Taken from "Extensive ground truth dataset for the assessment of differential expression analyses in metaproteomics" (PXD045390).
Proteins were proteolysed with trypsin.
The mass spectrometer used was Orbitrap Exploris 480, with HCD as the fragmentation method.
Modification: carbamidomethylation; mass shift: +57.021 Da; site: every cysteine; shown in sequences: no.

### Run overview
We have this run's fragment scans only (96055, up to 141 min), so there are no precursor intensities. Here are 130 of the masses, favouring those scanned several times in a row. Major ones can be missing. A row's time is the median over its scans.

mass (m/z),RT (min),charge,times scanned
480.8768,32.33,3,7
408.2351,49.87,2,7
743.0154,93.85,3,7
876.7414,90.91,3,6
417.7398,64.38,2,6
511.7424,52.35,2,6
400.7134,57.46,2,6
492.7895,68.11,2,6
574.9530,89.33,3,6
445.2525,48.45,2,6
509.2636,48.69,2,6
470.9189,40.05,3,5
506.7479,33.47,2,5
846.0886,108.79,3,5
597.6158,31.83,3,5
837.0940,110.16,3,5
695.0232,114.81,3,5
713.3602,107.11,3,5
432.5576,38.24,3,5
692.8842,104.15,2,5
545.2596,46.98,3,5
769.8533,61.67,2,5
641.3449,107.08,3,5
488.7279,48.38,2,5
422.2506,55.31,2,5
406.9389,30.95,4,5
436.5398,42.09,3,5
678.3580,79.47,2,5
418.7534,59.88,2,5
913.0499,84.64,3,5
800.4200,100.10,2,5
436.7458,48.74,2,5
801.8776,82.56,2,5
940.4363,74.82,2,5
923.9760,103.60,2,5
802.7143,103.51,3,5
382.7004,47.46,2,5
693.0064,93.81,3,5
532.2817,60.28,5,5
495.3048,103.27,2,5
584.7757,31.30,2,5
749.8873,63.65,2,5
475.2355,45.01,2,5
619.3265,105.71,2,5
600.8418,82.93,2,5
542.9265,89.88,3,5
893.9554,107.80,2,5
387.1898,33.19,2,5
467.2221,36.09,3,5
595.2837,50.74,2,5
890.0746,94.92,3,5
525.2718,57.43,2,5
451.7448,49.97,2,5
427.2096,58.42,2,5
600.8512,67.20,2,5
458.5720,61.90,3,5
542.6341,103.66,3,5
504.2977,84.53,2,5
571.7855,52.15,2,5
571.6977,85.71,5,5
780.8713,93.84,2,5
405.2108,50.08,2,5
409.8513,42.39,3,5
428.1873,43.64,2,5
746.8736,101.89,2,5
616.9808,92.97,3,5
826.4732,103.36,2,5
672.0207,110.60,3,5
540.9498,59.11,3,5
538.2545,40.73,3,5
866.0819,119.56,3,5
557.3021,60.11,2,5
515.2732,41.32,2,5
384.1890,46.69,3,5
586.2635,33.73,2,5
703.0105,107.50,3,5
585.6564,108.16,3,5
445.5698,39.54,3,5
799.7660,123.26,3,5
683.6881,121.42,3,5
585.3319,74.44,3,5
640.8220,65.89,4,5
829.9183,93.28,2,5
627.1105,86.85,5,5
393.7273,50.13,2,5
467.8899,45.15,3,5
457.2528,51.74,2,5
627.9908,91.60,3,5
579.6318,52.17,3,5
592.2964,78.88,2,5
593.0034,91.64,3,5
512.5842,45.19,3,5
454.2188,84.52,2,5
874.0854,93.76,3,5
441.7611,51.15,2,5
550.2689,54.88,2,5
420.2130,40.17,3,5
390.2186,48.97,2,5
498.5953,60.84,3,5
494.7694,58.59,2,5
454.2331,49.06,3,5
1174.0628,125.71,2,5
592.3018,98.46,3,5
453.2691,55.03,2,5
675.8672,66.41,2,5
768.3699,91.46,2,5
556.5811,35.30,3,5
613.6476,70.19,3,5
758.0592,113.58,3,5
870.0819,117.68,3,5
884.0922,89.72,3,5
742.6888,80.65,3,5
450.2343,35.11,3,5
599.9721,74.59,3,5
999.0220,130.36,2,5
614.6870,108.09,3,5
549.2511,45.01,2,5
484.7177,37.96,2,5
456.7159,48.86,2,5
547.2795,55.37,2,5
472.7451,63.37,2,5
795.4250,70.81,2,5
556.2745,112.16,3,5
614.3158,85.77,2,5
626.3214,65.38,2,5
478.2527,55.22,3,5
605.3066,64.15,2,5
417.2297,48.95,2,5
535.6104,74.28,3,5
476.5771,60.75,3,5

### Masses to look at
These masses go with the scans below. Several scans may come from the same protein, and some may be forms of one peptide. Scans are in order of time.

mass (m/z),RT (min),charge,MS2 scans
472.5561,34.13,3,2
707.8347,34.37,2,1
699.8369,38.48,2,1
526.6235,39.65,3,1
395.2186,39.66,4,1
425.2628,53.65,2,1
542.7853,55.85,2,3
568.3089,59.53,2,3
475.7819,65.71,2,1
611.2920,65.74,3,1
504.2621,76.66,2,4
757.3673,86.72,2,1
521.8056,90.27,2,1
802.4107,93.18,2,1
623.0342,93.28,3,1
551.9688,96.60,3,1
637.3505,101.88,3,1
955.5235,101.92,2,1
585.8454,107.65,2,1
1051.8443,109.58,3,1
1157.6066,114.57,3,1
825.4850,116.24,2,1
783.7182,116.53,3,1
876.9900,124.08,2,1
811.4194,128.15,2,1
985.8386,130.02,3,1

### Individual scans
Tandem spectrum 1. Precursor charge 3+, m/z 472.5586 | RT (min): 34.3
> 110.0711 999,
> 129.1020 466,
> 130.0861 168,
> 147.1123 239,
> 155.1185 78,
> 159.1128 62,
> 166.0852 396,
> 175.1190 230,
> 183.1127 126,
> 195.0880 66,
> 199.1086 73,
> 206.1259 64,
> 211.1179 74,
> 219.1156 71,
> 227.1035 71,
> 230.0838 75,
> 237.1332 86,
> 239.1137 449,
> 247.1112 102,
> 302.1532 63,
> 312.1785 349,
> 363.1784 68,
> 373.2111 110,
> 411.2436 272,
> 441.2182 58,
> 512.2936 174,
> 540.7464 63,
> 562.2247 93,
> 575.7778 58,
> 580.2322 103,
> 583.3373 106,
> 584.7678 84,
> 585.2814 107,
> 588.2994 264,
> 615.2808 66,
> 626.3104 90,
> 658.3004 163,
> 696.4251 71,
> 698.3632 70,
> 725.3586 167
Peak labels:
147.1123: y1
373.2111: y3
588.2994: y6
725.3586: y7
363.1784: y7++
658.3004: y12++
247.1112: b2
129.1020: y1-H2O
130.0861: y1-NH3
575.7778: y11-H2O++
183.1127: b2-CH4SO
626.3104: b6-CH4SO
219.1156: a2
110.0711: imm H
Rank 1: VM[Oxidation]ENSLHGGTPEK picked at isotope +1
Match confidence: very strong, 98%

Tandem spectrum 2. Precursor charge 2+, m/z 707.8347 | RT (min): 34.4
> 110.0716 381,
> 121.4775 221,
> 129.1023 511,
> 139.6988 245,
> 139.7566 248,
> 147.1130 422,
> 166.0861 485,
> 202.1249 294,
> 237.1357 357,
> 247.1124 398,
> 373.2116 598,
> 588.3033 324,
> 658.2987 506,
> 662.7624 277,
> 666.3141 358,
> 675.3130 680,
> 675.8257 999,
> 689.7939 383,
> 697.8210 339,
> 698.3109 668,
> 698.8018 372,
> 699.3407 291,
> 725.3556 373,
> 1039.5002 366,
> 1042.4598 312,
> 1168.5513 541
Peak labels:
147.1130: y1
373.2116: y3
588.3033: y6
725.3556: y7
1039.5002: y10
1168.5513: y11
658.2987: y12++
247.1124: b2
1042.4598: b10
129.1023: y1-H2O
110.0716: imm H
Rank 1: VM[Oxidation]ENSLHGGTPEK
Match confidence: very strong, 99%

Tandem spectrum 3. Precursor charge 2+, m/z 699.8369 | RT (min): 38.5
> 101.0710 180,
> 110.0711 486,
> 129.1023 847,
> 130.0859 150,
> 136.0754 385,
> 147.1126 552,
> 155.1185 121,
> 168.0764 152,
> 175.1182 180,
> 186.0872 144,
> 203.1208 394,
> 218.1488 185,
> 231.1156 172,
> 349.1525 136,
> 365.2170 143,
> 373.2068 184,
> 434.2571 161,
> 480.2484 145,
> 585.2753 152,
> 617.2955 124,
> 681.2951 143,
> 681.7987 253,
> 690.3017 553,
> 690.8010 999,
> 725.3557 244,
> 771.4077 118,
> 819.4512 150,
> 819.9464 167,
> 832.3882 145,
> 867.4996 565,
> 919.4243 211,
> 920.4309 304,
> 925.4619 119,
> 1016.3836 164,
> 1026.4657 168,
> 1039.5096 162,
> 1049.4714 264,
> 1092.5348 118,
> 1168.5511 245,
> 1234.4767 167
Against scan 2, the neutral mass is about 16.00 Da lighter. Recurring here: scan 2's y1, y3, y7, y10 and y11. Moved by the same mass: that scan's b2 to 231.1156, b10 to 1026.4657.
Peak labels:
147.1126: y1
373.2068: y3
725.3557: y7
925.4619: y9
1039.5096: y10
1168.5511: y11
231.1156: b2
1026.4657: b10
129.1023: y1-H2O
130.0859: y1-NH3
203.1208: a2
110.0711: imm H
Rank 1: VMENSLHGGTPEK
Match confidence: very strong, 99%
Another precursor seems to contribute: QGYESNTHDFAK (2+, m/z 698.81): b2 186.0872, y2 218.1488, b3 349.1525, y3 365.2170, y7 832.3882, y8 919.4243

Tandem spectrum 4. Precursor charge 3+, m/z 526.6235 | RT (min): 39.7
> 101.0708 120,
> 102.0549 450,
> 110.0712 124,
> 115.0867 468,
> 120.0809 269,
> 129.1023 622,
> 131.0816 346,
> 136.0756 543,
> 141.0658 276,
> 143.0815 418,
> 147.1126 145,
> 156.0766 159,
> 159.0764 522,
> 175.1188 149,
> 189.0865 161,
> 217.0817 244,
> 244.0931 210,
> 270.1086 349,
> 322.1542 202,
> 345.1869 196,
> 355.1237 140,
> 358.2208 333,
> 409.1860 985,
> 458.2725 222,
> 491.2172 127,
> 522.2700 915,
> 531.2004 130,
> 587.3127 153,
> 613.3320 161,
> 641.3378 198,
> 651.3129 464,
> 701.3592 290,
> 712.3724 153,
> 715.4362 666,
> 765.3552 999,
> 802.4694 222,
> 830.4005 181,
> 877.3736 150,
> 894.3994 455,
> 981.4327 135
Peak labels:
147.1126: y1
715.4362: y6
358.2208: y6++
802.4694: y7
613.3320: b6
129.1023: y1-H2O
102.0549: imm E
136.0756: imm Y
Rank 1: LNKGEAYSPETLKK
Match confidence: strong, 90%
Another precursor seems to contribute: ASENELSM[Oxidation]R (2+, m/z 526.74): b2 159.0764, y1 175.1188, y2 322.1542, y3 409.1860, y4 522.2700, y5 651.3129, y6 765.3552, y7 894.3994, y8 981.4327

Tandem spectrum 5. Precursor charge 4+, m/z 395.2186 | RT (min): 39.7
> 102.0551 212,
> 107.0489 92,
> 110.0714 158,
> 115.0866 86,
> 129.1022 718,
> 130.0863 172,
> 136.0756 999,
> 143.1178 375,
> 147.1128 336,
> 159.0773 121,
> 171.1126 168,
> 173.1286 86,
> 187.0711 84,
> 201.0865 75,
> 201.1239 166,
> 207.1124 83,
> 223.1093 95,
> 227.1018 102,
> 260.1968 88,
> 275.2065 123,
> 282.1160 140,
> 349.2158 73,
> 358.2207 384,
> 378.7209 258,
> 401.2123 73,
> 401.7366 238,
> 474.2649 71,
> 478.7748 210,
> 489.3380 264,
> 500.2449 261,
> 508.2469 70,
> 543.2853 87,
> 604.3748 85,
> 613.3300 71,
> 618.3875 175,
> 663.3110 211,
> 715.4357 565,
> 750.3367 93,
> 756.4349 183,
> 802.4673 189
Same neutral mass as scan 4, in a different charge state and at about the same time. Shared peaks include scan 4's b6, y1, y6, y6++ and y7.
Peak labels:
147.1128: y1
275.2065: y2
489.3380: y4
618.3875: y5
715.4357: y6
358.2207: y6++
802.4673: y7
401.7366: y7++
613.3300: b6
129.1022: y1-H2O
130.0863: y1-NH3
349.2158: y6-H2O++
474.2649: y8-H2O++
159.0773: int GE-CO
187.0711: int GE
201.0865: int EA
227.1018: int PE
102.0551: imm E
136.0756: imm Y
Rank 1: LNKGEAYSPETLKK
Match confidence: very strong, 99%

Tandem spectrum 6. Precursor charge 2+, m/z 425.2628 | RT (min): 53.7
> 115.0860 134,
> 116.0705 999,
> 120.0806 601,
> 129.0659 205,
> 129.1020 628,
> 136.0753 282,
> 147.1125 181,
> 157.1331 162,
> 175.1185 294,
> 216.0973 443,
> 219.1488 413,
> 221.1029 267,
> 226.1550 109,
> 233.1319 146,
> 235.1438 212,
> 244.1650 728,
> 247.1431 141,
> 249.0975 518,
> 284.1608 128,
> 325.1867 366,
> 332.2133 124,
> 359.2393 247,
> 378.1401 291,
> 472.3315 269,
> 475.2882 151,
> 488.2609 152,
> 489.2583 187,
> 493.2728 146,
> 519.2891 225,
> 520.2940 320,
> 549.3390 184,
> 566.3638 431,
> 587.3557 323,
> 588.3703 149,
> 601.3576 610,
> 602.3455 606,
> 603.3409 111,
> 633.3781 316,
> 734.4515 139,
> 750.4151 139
Peak labels:
116.0705: y1
284.1608: y3
566.3638: b5
332.2133: b6++
734.4515: b7
549.3390: b5-NH3
Rank 1: LKPLNPAP
Match confidence: very weak, 30%

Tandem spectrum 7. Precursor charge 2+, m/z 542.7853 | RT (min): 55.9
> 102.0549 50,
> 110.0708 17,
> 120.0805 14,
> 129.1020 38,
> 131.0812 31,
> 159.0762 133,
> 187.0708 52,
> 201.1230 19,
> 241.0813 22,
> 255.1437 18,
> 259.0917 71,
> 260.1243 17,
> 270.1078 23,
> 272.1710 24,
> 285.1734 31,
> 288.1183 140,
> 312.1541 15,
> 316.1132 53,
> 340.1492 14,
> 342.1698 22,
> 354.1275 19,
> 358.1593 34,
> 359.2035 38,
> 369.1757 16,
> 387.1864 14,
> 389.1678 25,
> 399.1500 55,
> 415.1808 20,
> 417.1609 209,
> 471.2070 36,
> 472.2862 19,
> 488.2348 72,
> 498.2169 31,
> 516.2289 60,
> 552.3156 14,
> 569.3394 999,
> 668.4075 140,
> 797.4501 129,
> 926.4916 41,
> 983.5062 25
Peak labels:
272.1710: y2
359.2035: y3
472.2862: y4
569.3394: y5
285.1734: y5++
668.4075: y6
797.4501: y7
926.4916: y8
983.5062: y9
159.0762: b2
288.1183: b3
417.1609: b4
516.2289: b5
255.1437: y2-NH3
552.3156: y5-NH3
270.1078: b3-H2O
399.1500: b4-H2O
498.2169: b5-H2O
131.0812: a2
260.1243: a3
389.1678: a4
488.2348: a5
187.0708: int GE
201.1230: int IS
241.0813: int EE-H2O
259.0917: int EE
316.1132: int GEE
340.1492: int EEV-H2O
358.1593: int EEV
415.1808: int GEEV
102.0549: imm E
Rank 1: TGEEVPISPR
Match confidence: very strong, 99%

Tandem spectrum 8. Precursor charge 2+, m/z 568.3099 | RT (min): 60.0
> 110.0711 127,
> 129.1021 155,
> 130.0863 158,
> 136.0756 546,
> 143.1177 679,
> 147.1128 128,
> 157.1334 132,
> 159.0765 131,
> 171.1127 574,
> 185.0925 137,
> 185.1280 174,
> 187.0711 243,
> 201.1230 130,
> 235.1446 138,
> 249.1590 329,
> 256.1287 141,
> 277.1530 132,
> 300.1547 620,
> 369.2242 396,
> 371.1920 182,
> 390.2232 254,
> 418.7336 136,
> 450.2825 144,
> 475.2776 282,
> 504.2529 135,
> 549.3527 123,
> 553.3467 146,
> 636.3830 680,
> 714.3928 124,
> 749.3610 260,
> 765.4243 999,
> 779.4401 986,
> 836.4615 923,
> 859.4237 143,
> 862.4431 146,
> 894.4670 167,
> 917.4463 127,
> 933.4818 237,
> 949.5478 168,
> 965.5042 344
Peak labels:
147.1128: y1
450.2825: y3
549.3527: y4
636.3830: y5
765.4243: y6
836.4615: y7
418.7336: y7++
949.5478: y8
475.2776: y8++
187.0711: b2
300.1547: b3
371.1920: b4
129.1021: y1-H2O
130.0863: y1-NH3
159.0765: a2
157.1334: int LA-CO
185.1280: int LA
Rank 1: ADLAESVFRK
Match confidence: very strong, 99%
Another precursor seems to contribute: AVADPEALPPR (2+, m/z 568.31): b2 171.1127, y3 369.2242, y5 553.3467, y7 779.4401, y8 894.4670, y9 965.5042

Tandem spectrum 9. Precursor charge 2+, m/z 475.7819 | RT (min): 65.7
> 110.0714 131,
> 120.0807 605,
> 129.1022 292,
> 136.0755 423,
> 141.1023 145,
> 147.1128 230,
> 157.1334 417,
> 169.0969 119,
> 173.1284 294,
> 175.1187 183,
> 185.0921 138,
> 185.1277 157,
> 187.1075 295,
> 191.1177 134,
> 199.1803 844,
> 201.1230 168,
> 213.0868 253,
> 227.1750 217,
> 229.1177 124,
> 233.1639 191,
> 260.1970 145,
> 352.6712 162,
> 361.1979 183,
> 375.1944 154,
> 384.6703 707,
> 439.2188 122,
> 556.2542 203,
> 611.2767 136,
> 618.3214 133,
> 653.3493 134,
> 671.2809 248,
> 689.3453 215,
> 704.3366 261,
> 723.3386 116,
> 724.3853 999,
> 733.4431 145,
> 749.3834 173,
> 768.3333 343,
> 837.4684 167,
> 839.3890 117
Peak labels:
147.1128: y1
439.2188: y3
653.3493: y5
724.3853: y6
837.4684: y7
227.1750: b2
129.1022: y1-H2O
199.1803: a2
136.0755: imm Y
Rank 1: LIATLYEK
Match confidence: very strong, 99%

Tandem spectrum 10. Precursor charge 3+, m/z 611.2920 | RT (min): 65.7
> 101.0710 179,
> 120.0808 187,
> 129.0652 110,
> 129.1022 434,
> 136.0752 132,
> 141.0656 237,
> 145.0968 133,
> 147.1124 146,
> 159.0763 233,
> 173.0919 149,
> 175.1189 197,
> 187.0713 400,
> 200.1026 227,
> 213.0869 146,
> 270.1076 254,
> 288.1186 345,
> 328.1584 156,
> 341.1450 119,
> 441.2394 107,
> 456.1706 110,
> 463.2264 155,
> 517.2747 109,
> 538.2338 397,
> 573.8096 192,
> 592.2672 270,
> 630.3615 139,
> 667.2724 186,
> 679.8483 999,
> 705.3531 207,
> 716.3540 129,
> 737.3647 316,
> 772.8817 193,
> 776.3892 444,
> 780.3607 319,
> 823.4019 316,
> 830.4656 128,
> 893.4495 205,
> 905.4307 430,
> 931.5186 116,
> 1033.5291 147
Peak labels:
175.1189: y1
463.2264: y4
592.2672: y5
705.3531: y6
776.3892: y7
905.4307: y8
1033.5291: y9
573.8096: y10++
679.8483: y12++
737.3647: y13++
772.8817: y14++
823.4019: y15++
187.0713: b2
288.1186: b3
270.1076: b3-H2O
341.1450: b4-H2O
456.1706: b5-H2O
159.0763: a2
145.0968: int TA-CO
173.0919: int TA
213.0869: int DP
Rank 1: ADTADPDLKEALENSSR
Match confidence: very strong, 99%
Another precursor seems to contribute: AGAQLLEPM[Oxidation]M[Oxidation]K (2+, m/z 610.80): b2 129.0652, y1 147.1124, b3 200.1026, y4 538.2338, y6 780.3607, y7 893.4495

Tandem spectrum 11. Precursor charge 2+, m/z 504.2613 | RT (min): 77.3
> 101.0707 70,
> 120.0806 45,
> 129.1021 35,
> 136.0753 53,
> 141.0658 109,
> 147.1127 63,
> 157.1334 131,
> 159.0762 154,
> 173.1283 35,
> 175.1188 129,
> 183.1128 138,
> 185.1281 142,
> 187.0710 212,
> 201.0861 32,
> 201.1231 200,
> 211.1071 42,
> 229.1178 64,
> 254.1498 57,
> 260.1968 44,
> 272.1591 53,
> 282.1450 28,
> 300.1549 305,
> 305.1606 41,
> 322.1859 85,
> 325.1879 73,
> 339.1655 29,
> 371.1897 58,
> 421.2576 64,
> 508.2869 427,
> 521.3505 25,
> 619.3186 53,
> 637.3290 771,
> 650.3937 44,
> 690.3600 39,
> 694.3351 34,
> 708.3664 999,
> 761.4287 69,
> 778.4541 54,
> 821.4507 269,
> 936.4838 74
Against scan 8, the neutral mass is about 128.10 Da lighter. The peaks in common include scan 8's b2, b3 and b4. Moved by the same mass: that scan's y3 to 322.1859 (y2 here), y4 to 421.2576 (y3 here), y5 to 508.2869 (y4 here), y6 to 637.3290 (y5 here), y7 to 708.3664 (y6 here).
Peak labels:
175.1188: y1
322.1859: y2
421.2576: y3
508.2869: y4
637.3290: y5
708.3664: y6
821.4507: y7
936.4838: y8
187.0710: b2
300.1549: b3
371.1897: b4
305.1606: y2-NH3
619.3186: y5-H2O
690.3600: y6-H2O
282.1450: b3-H2O
159.0762: a2
272.1591: a3
157.1334: int LA-CO
185.1281: int LA
201.0861: int AE
201.1231: int DL-CO
229.1178: int DL
120.0806: imm F
Rank 1: ADLAESVFR
Match confidence: very strong, 99%

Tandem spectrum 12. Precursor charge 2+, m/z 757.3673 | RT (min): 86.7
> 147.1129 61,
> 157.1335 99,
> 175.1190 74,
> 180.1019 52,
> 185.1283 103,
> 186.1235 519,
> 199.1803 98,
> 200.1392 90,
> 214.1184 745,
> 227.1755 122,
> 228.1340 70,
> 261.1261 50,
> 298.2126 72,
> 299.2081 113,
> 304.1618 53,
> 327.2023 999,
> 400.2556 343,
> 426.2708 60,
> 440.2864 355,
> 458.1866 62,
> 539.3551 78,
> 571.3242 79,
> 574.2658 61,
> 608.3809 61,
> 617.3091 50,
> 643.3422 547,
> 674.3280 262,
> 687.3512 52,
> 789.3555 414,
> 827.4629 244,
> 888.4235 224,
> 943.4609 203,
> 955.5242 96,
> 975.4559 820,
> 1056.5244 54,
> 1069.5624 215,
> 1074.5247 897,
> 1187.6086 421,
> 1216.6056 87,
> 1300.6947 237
Peak labels:
175.1190: y1
943.4609: y8
228.1340: b2
458.1866: b4
617.3091: y5-H2O
200.1392: a2
Rank 1: NIDDLPPNPTFDR
Match confidence: weak, 55%
Another precursor seems to contribute: NVLIVSVDGGCPGVK (2+, m/z 757.41): y1 147.1129, b2 214.1184, b3 327.2023, y4 400.2556, b4 440.2864, b5 539.3551, y7 674.3280, y8 789.3555, y9 888.4235, y10 975.4559, y11 1074.5247, y12 1187.6086, y13 1300.6947

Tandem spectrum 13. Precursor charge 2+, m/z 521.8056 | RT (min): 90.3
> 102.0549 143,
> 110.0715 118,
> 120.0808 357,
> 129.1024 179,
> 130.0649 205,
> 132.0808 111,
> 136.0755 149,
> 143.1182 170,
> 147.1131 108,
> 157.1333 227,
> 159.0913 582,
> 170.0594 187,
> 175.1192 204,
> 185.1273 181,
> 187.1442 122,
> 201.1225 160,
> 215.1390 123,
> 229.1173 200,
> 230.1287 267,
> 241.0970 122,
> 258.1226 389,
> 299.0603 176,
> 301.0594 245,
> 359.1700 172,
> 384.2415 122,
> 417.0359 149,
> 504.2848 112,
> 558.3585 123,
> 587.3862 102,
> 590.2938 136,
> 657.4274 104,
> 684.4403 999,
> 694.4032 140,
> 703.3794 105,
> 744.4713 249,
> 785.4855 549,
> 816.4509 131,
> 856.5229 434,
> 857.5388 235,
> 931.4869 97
Peak labels:
175.1192: y1
587.3862: y5
684.4403: y6
785.4855: y7
856.5229: y8
258.1226: b2
359.1700: b3
384.2415: y7-H2O++
230.1287: a2
201.1225: int SL
159.0913: imm W
Rank 1: WATPSLVIR
Match confidence: very strong, 99%

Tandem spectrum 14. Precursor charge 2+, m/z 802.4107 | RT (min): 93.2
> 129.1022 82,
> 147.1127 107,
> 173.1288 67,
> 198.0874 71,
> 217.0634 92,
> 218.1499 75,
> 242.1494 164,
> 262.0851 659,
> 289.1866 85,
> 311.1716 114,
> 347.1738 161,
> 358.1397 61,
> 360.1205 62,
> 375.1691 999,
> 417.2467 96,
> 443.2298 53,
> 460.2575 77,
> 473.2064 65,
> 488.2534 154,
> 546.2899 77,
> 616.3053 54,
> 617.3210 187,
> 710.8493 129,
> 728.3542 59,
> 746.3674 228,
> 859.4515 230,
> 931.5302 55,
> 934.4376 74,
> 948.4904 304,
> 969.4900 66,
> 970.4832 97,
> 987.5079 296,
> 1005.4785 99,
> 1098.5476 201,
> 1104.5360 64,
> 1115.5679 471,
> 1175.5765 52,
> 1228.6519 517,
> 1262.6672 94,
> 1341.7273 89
Peak labels:
147.1127: y1
218.1499: y2
289.1866: y3
417.2467: y4
546.2899: y5
617.3210: y6
746.3674: y7
859.4515: y8
987.5079: y9
1115.5679: y10
1228.6519: y11
1341.7273: y12
262.0851: b2
375.1691: b3
488.2534: b4
616.3053: b5
129.1022: y1-H2O
728.3542: y7-H2O
970.4832: y9-NH3
1098.5476: y10-NH3
198.0874: b2-CH4SO
311.1716: b3-CH4SO
358.1397: b3-NH3
347.1738: a3
460.2575: a4
242.1494: int IQ
Rank 1: M[Oxidation]NIIQQLEAEQAAK picked at isotope +1
Match confidence: strong, 90%

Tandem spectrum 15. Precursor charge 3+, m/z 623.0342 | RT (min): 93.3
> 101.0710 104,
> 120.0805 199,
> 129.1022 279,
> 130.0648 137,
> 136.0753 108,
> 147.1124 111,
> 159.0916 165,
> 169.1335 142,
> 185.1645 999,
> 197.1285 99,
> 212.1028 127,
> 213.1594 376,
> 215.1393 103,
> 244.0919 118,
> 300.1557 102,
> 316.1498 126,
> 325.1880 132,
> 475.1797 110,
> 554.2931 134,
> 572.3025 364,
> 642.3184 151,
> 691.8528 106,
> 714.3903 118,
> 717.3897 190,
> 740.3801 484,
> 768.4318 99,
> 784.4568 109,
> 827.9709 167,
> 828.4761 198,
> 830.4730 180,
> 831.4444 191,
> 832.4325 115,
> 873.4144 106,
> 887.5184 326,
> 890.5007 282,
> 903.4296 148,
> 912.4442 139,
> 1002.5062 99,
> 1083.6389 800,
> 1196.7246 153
Peak labels:
147.1124: y1
887.5184: y9
1083.6389: y11
1196.7246: y12
827.9709: y16++
213.1594: b2
784.4568: b7
129.1022: y1-H2O
185.1645: a2
101.0710: imm Q
828.4761: y16++ iso1
Rank 1: LVSDQKLPVSGDLGIVVK
Match confidence: strong, 90%

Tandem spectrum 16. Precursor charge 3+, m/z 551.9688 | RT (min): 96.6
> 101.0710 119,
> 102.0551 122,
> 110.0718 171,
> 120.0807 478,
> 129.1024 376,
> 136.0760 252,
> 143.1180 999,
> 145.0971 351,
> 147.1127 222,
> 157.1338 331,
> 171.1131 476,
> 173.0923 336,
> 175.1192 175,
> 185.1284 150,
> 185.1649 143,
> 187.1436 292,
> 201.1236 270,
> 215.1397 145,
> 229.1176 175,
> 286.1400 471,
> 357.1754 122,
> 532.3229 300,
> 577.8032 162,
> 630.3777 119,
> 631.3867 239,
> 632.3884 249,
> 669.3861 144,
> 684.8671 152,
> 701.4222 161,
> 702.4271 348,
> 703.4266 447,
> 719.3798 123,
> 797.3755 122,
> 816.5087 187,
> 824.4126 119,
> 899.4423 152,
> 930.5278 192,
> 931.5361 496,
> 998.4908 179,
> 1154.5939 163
Peak labels:
175.1192: y1
532.3229: y4
669.3861: y5
899.4423: y7
998.4908: y8
1154.5939: y10
577.8032: y10++
684.8671: y12++
173.0923: b2
145.0971: a2
110.0718: imm H
120.0807: imm F
Rank 1: TAITIGVVDDHPLFR
Match confidence: very strong, 98%

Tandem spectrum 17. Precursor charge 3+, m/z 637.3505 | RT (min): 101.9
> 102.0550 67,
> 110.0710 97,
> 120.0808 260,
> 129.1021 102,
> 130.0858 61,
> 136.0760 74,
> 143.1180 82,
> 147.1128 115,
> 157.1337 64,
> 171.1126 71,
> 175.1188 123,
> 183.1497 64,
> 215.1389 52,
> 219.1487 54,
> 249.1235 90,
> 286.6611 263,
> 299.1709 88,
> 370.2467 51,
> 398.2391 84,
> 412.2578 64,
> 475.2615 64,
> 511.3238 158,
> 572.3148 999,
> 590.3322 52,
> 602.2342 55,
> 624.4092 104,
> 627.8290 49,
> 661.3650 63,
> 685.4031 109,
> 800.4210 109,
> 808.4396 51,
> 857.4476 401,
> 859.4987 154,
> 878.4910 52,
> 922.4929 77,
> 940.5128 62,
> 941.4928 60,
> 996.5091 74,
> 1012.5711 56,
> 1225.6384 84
Peak labels:
175.1188: y1
475.2615: y4
572.3148: y5
286.6611: y5++
685.4031: y6
800.4210: y7
857.4476: y8
171.1126: b2
299.1709: b4
398.2391: b5
511.3238: b6
624.4092: b7
940.5128: b11
1225.6384: b14
922.4929: b11-H2O
143.1180: a2
370.2467: a5
Rank 1: VAAGVLIGGDSIGDIPATQR
Match confidence: very strong, 99%

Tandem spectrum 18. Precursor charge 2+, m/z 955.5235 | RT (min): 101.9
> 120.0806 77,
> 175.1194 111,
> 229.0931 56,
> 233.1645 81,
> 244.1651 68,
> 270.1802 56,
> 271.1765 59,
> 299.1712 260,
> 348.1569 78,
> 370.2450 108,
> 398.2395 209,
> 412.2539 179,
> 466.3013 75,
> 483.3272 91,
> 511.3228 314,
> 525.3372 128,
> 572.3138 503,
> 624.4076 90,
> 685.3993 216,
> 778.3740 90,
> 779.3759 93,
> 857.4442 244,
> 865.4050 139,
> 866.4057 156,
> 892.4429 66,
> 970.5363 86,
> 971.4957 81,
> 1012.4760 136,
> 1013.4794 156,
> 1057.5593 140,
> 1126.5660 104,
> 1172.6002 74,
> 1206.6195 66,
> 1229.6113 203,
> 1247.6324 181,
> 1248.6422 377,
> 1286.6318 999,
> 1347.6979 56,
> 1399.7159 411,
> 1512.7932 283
The same neutral mass as scan 17, in a different charge state and at about the same time. Shared peaks include scan 17's b4, b5, b6, b7, y1, y5, y6 and y8.
Peak labels:
175.1194: y1
572.3138: y5
685.3993: y6
857.4442: y8
970.5363: y9
1057.5593: y10
1172.6002: y11
1229.6113: y12
1286.6318: y13
1399.7159: y14
1512.7932: y15
299.1712: b4
398.2395: b5
511.3228: b6
624.4076: b7
271.1765: a4
370.2450: a5
483.3272: a6
270.1802: int GVL
Rank 1: VAAGVLIGGDSIGDIPATQR
Match confidence: very strong, 99%

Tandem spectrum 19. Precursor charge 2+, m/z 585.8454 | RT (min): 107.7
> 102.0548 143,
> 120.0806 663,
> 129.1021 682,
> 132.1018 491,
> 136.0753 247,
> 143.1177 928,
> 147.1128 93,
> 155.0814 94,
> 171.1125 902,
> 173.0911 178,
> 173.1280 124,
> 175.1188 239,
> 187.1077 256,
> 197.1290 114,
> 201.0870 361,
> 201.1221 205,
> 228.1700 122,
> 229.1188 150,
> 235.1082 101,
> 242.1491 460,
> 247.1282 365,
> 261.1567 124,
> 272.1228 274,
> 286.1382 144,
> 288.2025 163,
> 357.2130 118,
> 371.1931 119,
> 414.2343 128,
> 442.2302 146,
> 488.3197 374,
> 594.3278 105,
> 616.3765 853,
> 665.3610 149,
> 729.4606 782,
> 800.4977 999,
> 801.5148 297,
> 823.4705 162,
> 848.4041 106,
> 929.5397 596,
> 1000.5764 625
Peak labels:
175.1188: y1
288.2025: y2
488.3197: y4
616.3765: y5
729.4606: y6
800.4977: y7
929.5397: y8
1000.5764: y9
171.1125: b2
242.1491: b3
371.1931: b4
442.2302: b5
665.3610: b7-H2O
143.1177: a2
414.2343: a5
173.0911: int AE-CO
173.1280: int TV-CO
201.0870: int AE
201.1221: int TV
272.1228: int AEA
102.0548: imm E
Rank 1: GLAEAIQTVLR
Match confidence: very strong, 99%

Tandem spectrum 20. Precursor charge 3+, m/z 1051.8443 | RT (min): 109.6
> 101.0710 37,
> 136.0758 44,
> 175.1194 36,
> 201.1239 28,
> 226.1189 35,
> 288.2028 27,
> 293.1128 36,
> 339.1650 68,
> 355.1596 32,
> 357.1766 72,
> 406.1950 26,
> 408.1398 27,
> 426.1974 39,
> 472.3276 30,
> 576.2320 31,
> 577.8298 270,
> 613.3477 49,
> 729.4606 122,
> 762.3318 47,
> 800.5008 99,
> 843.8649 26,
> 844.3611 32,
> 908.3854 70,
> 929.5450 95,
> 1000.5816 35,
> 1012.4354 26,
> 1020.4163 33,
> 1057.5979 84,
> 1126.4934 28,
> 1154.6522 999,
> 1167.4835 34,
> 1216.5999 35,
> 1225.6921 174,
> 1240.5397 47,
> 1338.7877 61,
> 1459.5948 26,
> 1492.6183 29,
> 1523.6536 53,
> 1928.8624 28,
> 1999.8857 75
Peak labels:
175.1194: y1
288.2028: y2
472.3276: y4
729.4606: y7
800.5008: y8
929.5450: y9
1000.5816: y10
1057.5979: y11
1154.6522: y12
577.8298: y12++
1225.6921: y13
613.3477: y13++
1338.7877: y14
357.1766: b3
1126.4934: b11
1240.5397: b12
1523.6536: b15
762.3318: b15++
843.8649: b16++
908.3854: b17++
1928.8624: b18
1999.8857: b19
339.1650: b3-H2O
201.1239: a2
226.1189: int APG
293.1128: int YE
355.1596: int PGAE
406.1950: int YEL
408.1398: int DYE
426.1974: int PGAEA
576.2320: int PADYE
101.0710: imm Q
136.0758: imm Y
844.3611: b16++ iso1
Rank 1: EVQFGGDAANHNPADYELAPGAEAGSLAIIR
Match confidence: very strong, 99%

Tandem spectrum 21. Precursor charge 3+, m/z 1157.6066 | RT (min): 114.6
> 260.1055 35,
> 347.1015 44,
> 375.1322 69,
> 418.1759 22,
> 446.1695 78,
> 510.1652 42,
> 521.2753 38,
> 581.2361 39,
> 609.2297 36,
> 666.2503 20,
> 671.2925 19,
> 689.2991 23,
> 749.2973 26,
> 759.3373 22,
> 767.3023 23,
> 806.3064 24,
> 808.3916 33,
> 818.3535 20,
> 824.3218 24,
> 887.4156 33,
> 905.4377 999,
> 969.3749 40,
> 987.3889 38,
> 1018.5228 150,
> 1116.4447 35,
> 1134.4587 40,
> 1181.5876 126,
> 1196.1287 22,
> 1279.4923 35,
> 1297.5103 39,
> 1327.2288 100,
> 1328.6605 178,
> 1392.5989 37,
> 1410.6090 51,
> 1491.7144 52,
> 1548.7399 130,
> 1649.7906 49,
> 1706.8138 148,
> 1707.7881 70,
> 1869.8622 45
Peak labels:
1327.2288: y25++
689.2991: b8
818.3535: b9
671.2925: b8-H2O
Rank 1: AAESASTAEPPGIPIGTFVLRPSVTQSLNTETTK
Match confidence: weak, 60%
Another precursor seems to contribute: VCDAYGTGYFYIPGTETCLK (2+, m/z 1158.02): b2 260.1055, b3 375.1322, b4 446.1695, y4 521.2753, b5 609.2297, b6 666.2503, b7 767.3023, y7 808.3916, b8 824.3218, y8 905.4377, b9 987.3889, y9 1018.5228, b10 1134.4587, y10 1181.5876, y11 1328.6605, b12 1410.6090, y12 1491.7144, y13 1548.7399, y14 1649.7906, y15 1706.8138, y16 1869.8622

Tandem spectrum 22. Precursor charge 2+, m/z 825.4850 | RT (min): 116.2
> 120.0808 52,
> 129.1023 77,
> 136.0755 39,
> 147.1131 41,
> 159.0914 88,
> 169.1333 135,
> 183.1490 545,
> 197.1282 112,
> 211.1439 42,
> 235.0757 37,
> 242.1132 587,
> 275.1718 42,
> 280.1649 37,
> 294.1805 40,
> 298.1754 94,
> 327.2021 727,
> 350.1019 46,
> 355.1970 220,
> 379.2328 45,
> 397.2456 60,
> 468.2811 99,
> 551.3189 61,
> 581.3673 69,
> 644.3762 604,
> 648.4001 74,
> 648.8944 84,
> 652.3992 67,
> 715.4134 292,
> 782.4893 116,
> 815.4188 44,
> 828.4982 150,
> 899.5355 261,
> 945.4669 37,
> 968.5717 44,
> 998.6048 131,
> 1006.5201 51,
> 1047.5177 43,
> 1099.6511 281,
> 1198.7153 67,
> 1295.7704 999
Peak labels:
147.1131: y1
294.1805: y2
644.3762: y6
715.4134: y7
828.4982: y8
899.5355: y9
998.6048: y10
1099.6511: y11
1198.7153: y12
1295.7704: y13
242.1132: b3
355.1970: b4
551.3189: b6
129.1023: y1-H2O
327.2021: a4
169.1333: int PV-CO
183.1490: int PI-CO
197.1282: int PV
211.1439: int PI
280.1649: int PVT-H2O
298.1754: int PVT
397.2456: int PVTV
468.2811: int PVTVA
581.3673: int PVTVAI
120.0808: imm F
Rank 1: SGPIPVTVAIAPGPVFK
Match confidence: very strong, 99%

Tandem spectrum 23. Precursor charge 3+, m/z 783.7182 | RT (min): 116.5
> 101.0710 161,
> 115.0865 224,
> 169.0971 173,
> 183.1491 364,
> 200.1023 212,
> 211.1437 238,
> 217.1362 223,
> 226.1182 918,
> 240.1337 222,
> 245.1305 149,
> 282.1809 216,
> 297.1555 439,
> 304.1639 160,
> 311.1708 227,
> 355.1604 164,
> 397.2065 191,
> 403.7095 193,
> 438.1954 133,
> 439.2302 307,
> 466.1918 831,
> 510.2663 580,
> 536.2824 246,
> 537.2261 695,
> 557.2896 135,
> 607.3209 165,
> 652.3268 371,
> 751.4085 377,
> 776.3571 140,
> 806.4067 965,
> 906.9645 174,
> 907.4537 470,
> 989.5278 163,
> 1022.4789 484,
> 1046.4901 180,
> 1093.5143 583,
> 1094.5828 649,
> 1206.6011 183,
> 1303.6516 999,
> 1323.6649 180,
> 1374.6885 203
Peak labels: no assignments
Rank 1: unidentified

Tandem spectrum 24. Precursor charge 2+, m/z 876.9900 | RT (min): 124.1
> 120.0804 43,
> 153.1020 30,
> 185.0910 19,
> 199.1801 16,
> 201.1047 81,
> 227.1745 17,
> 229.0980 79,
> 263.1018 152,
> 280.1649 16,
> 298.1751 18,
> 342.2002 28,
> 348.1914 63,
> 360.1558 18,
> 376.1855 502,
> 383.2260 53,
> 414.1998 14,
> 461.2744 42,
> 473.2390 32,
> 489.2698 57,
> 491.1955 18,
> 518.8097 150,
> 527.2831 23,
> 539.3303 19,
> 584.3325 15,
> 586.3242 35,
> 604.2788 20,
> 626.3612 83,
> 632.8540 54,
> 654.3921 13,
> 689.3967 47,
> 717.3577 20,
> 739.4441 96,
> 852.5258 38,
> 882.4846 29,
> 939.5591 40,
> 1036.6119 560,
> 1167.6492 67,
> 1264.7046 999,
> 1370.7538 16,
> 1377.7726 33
Peak labels:
383.2260: y4
539.3303: y5
626.3612: y6
739.4441: y7
852.5258: y8
939.5591: y9
1036.6119: y10
518.8097: y10++
1167.6492: y11
584.3325: y11++
1264.7046: y12
632.8540: y12++
1377.7726: y13
689.3967: y13++
263.1018: b2
376.1855: b3
489.2698: b4
586.3242: b5
717.3577: b6
1370.7538: b12
461.2744: y9-H2O++
348.1914: a3
185.0910: int PS
199.1801: int IL-CO
201.1047: int PM-CO
227.1745: int IL
229.0980: int PM
280.1649: int PSI-H2O
298.1751: int PSI
342.2002: int DIL
654.3921: int PSIISR
120.0804: imm F
Rank 1: FDILPMPSIISRPPAV
Match confidence: very strong, 99%

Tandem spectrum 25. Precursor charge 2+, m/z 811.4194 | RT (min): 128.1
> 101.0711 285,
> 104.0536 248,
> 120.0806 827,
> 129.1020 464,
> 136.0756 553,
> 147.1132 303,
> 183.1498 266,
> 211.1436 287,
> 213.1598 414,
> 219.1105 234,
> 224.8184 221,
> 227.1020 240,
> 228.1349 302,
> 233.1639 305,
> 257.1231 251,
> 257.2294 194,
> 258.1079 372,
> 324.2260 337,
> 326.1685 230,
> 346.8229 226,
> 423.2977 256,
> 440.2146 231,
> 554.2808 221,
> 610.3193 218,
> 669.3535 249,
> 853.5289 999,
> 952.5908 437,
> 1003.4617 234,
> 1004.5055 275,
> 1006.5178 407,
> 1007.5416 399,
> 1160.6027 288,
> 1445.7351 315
Peak labels: no assignments
Rank 1: unknown

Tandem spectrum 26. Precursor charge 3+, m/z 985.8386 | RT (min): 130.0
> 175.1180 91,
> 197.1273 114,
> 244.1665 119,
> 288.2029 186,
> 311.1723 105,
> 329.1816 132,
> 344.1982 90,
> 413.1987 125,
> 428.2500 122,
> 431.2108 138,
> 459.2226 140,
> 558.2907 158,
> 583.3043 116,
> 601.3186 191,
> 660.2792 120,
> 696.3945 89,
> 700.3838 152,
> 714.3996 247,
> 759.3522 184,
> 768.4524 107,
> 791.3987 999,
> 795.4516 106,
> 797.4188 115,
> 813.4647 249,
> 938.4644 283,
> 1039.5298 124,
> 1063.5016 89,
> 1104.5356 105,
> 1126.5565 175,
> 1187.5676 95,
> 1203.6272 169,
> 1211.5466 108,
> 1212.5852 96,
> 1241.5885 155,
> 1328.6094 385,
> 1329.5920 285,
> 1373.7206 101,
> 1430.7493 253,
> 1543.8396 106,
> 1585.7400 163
Peak labels:
175.1180: y1
288.2029: y2
791.3987: y7
938.4644: y8
1039.5298: y9
1126.5565: y10
1241.5885: y11
1328.6094: y12
1585.7400: y15
431.2108: b4
601.3186: b6
714.3996: b7
813.4647: b8
1063.5016: y20-NH3++
197.1273: b2-H2O
413.1987: b4-H2O
583.3043: b6-H2O
696.3945: b7-H2O
795.4516: b8-H2O
344.1982: int VPF
459.2226: int PFVD
558.2907: int PFVDV
Rank 1: ITDTIGIVPFVDVGTVSDSTFPGFSDIR
Match confidence: strong, 85%

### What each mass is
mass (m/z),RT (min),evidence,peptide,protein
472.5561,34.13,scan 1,VM[Oxidation]ENSLHGGTPEK picked at isotope +1,Two component response regulator transcriptional regulatory protein (Q1MI80)
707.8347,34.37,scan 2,VM[Oxidation]ENSLHGGTPEK,Two component response regulator transcriptional regulatory protein (Q1MI80)
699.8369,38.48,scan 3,VMENSLHGGTPEK,Two component response regulator transcriptional regulatory protein (Q1MI80)
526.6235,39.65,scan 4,LNKGEAYSPETLKK,Cell surface protein (Q1MB17)
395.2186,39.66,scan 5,LNKGEAYSPETLKK,Cell surface protein (Q1MB17)
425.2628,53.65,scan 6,LKPLNPAP (only a guess),"ihfA, if the peptide is right"
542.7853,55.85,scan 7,TGEEVPISPR,ihfA
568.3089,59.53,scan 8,ADLAESVFRK,ihfA
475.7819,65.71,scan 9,LIATLYEK,Cell surface protein (Q1MB17)
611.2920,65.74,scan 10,ADTADPDLKEALENSSR,Cell surface protein (Q1MB17)
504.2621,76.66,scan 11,ADLAESVFR,ihfA
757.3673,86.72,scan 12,NIDDLPPNPTFDR (uncertain),"Cell surface protein (Q1MB17), if the peptide is right"
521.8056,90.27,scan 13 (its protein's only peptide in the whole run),WATPSLVIR,cvrA (rests on one peptide)
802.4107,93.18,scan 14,M[Oxidation]NIIQQLEAEQAAK picked at isotope +1,rplS
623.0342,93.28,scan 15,LVSDQKLPVSGDLGIVVK,Cell surface protein (Q1MB17)
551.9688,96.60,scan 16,TAITIGVVDDHPLFR,Two component response regulator transcriptional regulatory protein (Q1MI80)
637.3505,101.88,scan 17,VAAGVLIGGDSIGDIPATQR,Cell surface protein (Q1MB17)
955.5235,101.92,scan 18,VAAGVLIGGDSIGDIPATQR,Cell surface protein (Q1MB17)
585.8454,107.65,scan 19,GLAEAIQTVLR,Two component response regulator transcriptional regulatory protein (Q1MI80)
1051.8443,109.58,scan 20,EVQFGGDAANHNPADYELAPGAEAGSLAIIR,Cell surface protein (Q1MB17)
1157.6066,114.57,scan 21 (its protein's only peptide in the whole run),AAESASTAEPPGIPIGTFVLRPSVTQSLNTETTK (uncertain),"Conserved hypothetical exported protein (Q1MBW4), if the peptide is right (rests on one peptide)"
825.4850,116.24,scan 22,SGPIPVTVAIAPGPVFK,Cell surface protein (Q1MB17)
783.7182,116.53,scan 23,no label,-
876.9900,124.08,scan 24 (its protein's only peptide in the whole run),FDILPMPSIISRPPAV,YCII-related domain-containing protein (Q1MAW5) (rests on one peptide)
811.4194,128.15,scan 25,no label,-
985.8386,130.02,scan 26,ITDTIGIVPFVDVGTVSDSTFPGFSDIR,Cell surface protein (Q1MB17)

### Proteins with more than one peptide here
- Scans 1, 2, 3, 16 and 19: 3 peptides of Two component response regulator transcriptional regulatory protein (RL1835, Q1MI80, Rhizobium johnstonii). These scans cover residues 2-16, 111-121 and 134-146 of its 207 residues.
- Scans 4, 5, 9, 10, 15, 17, 18, 20, 22 and 26: 8 peptides of Cell surface protein (RL4381, Q1MB17, Rhizobium johnstonii). These scans cover residues 70-104, 112-119, 147-163, 166-196, 265-278, 510-529 and 572-599 of its 642 residues. Scan 12 may belong here too.
- Scans 7, 8 and 11: 3 peptides of Integration host factor subunit alpha (ihfA, Q1MIS5, Rhizobium johnstonii). These scans cover residues 9-18 and 70-79 of its 112 residues. Scan 6 may belong here too.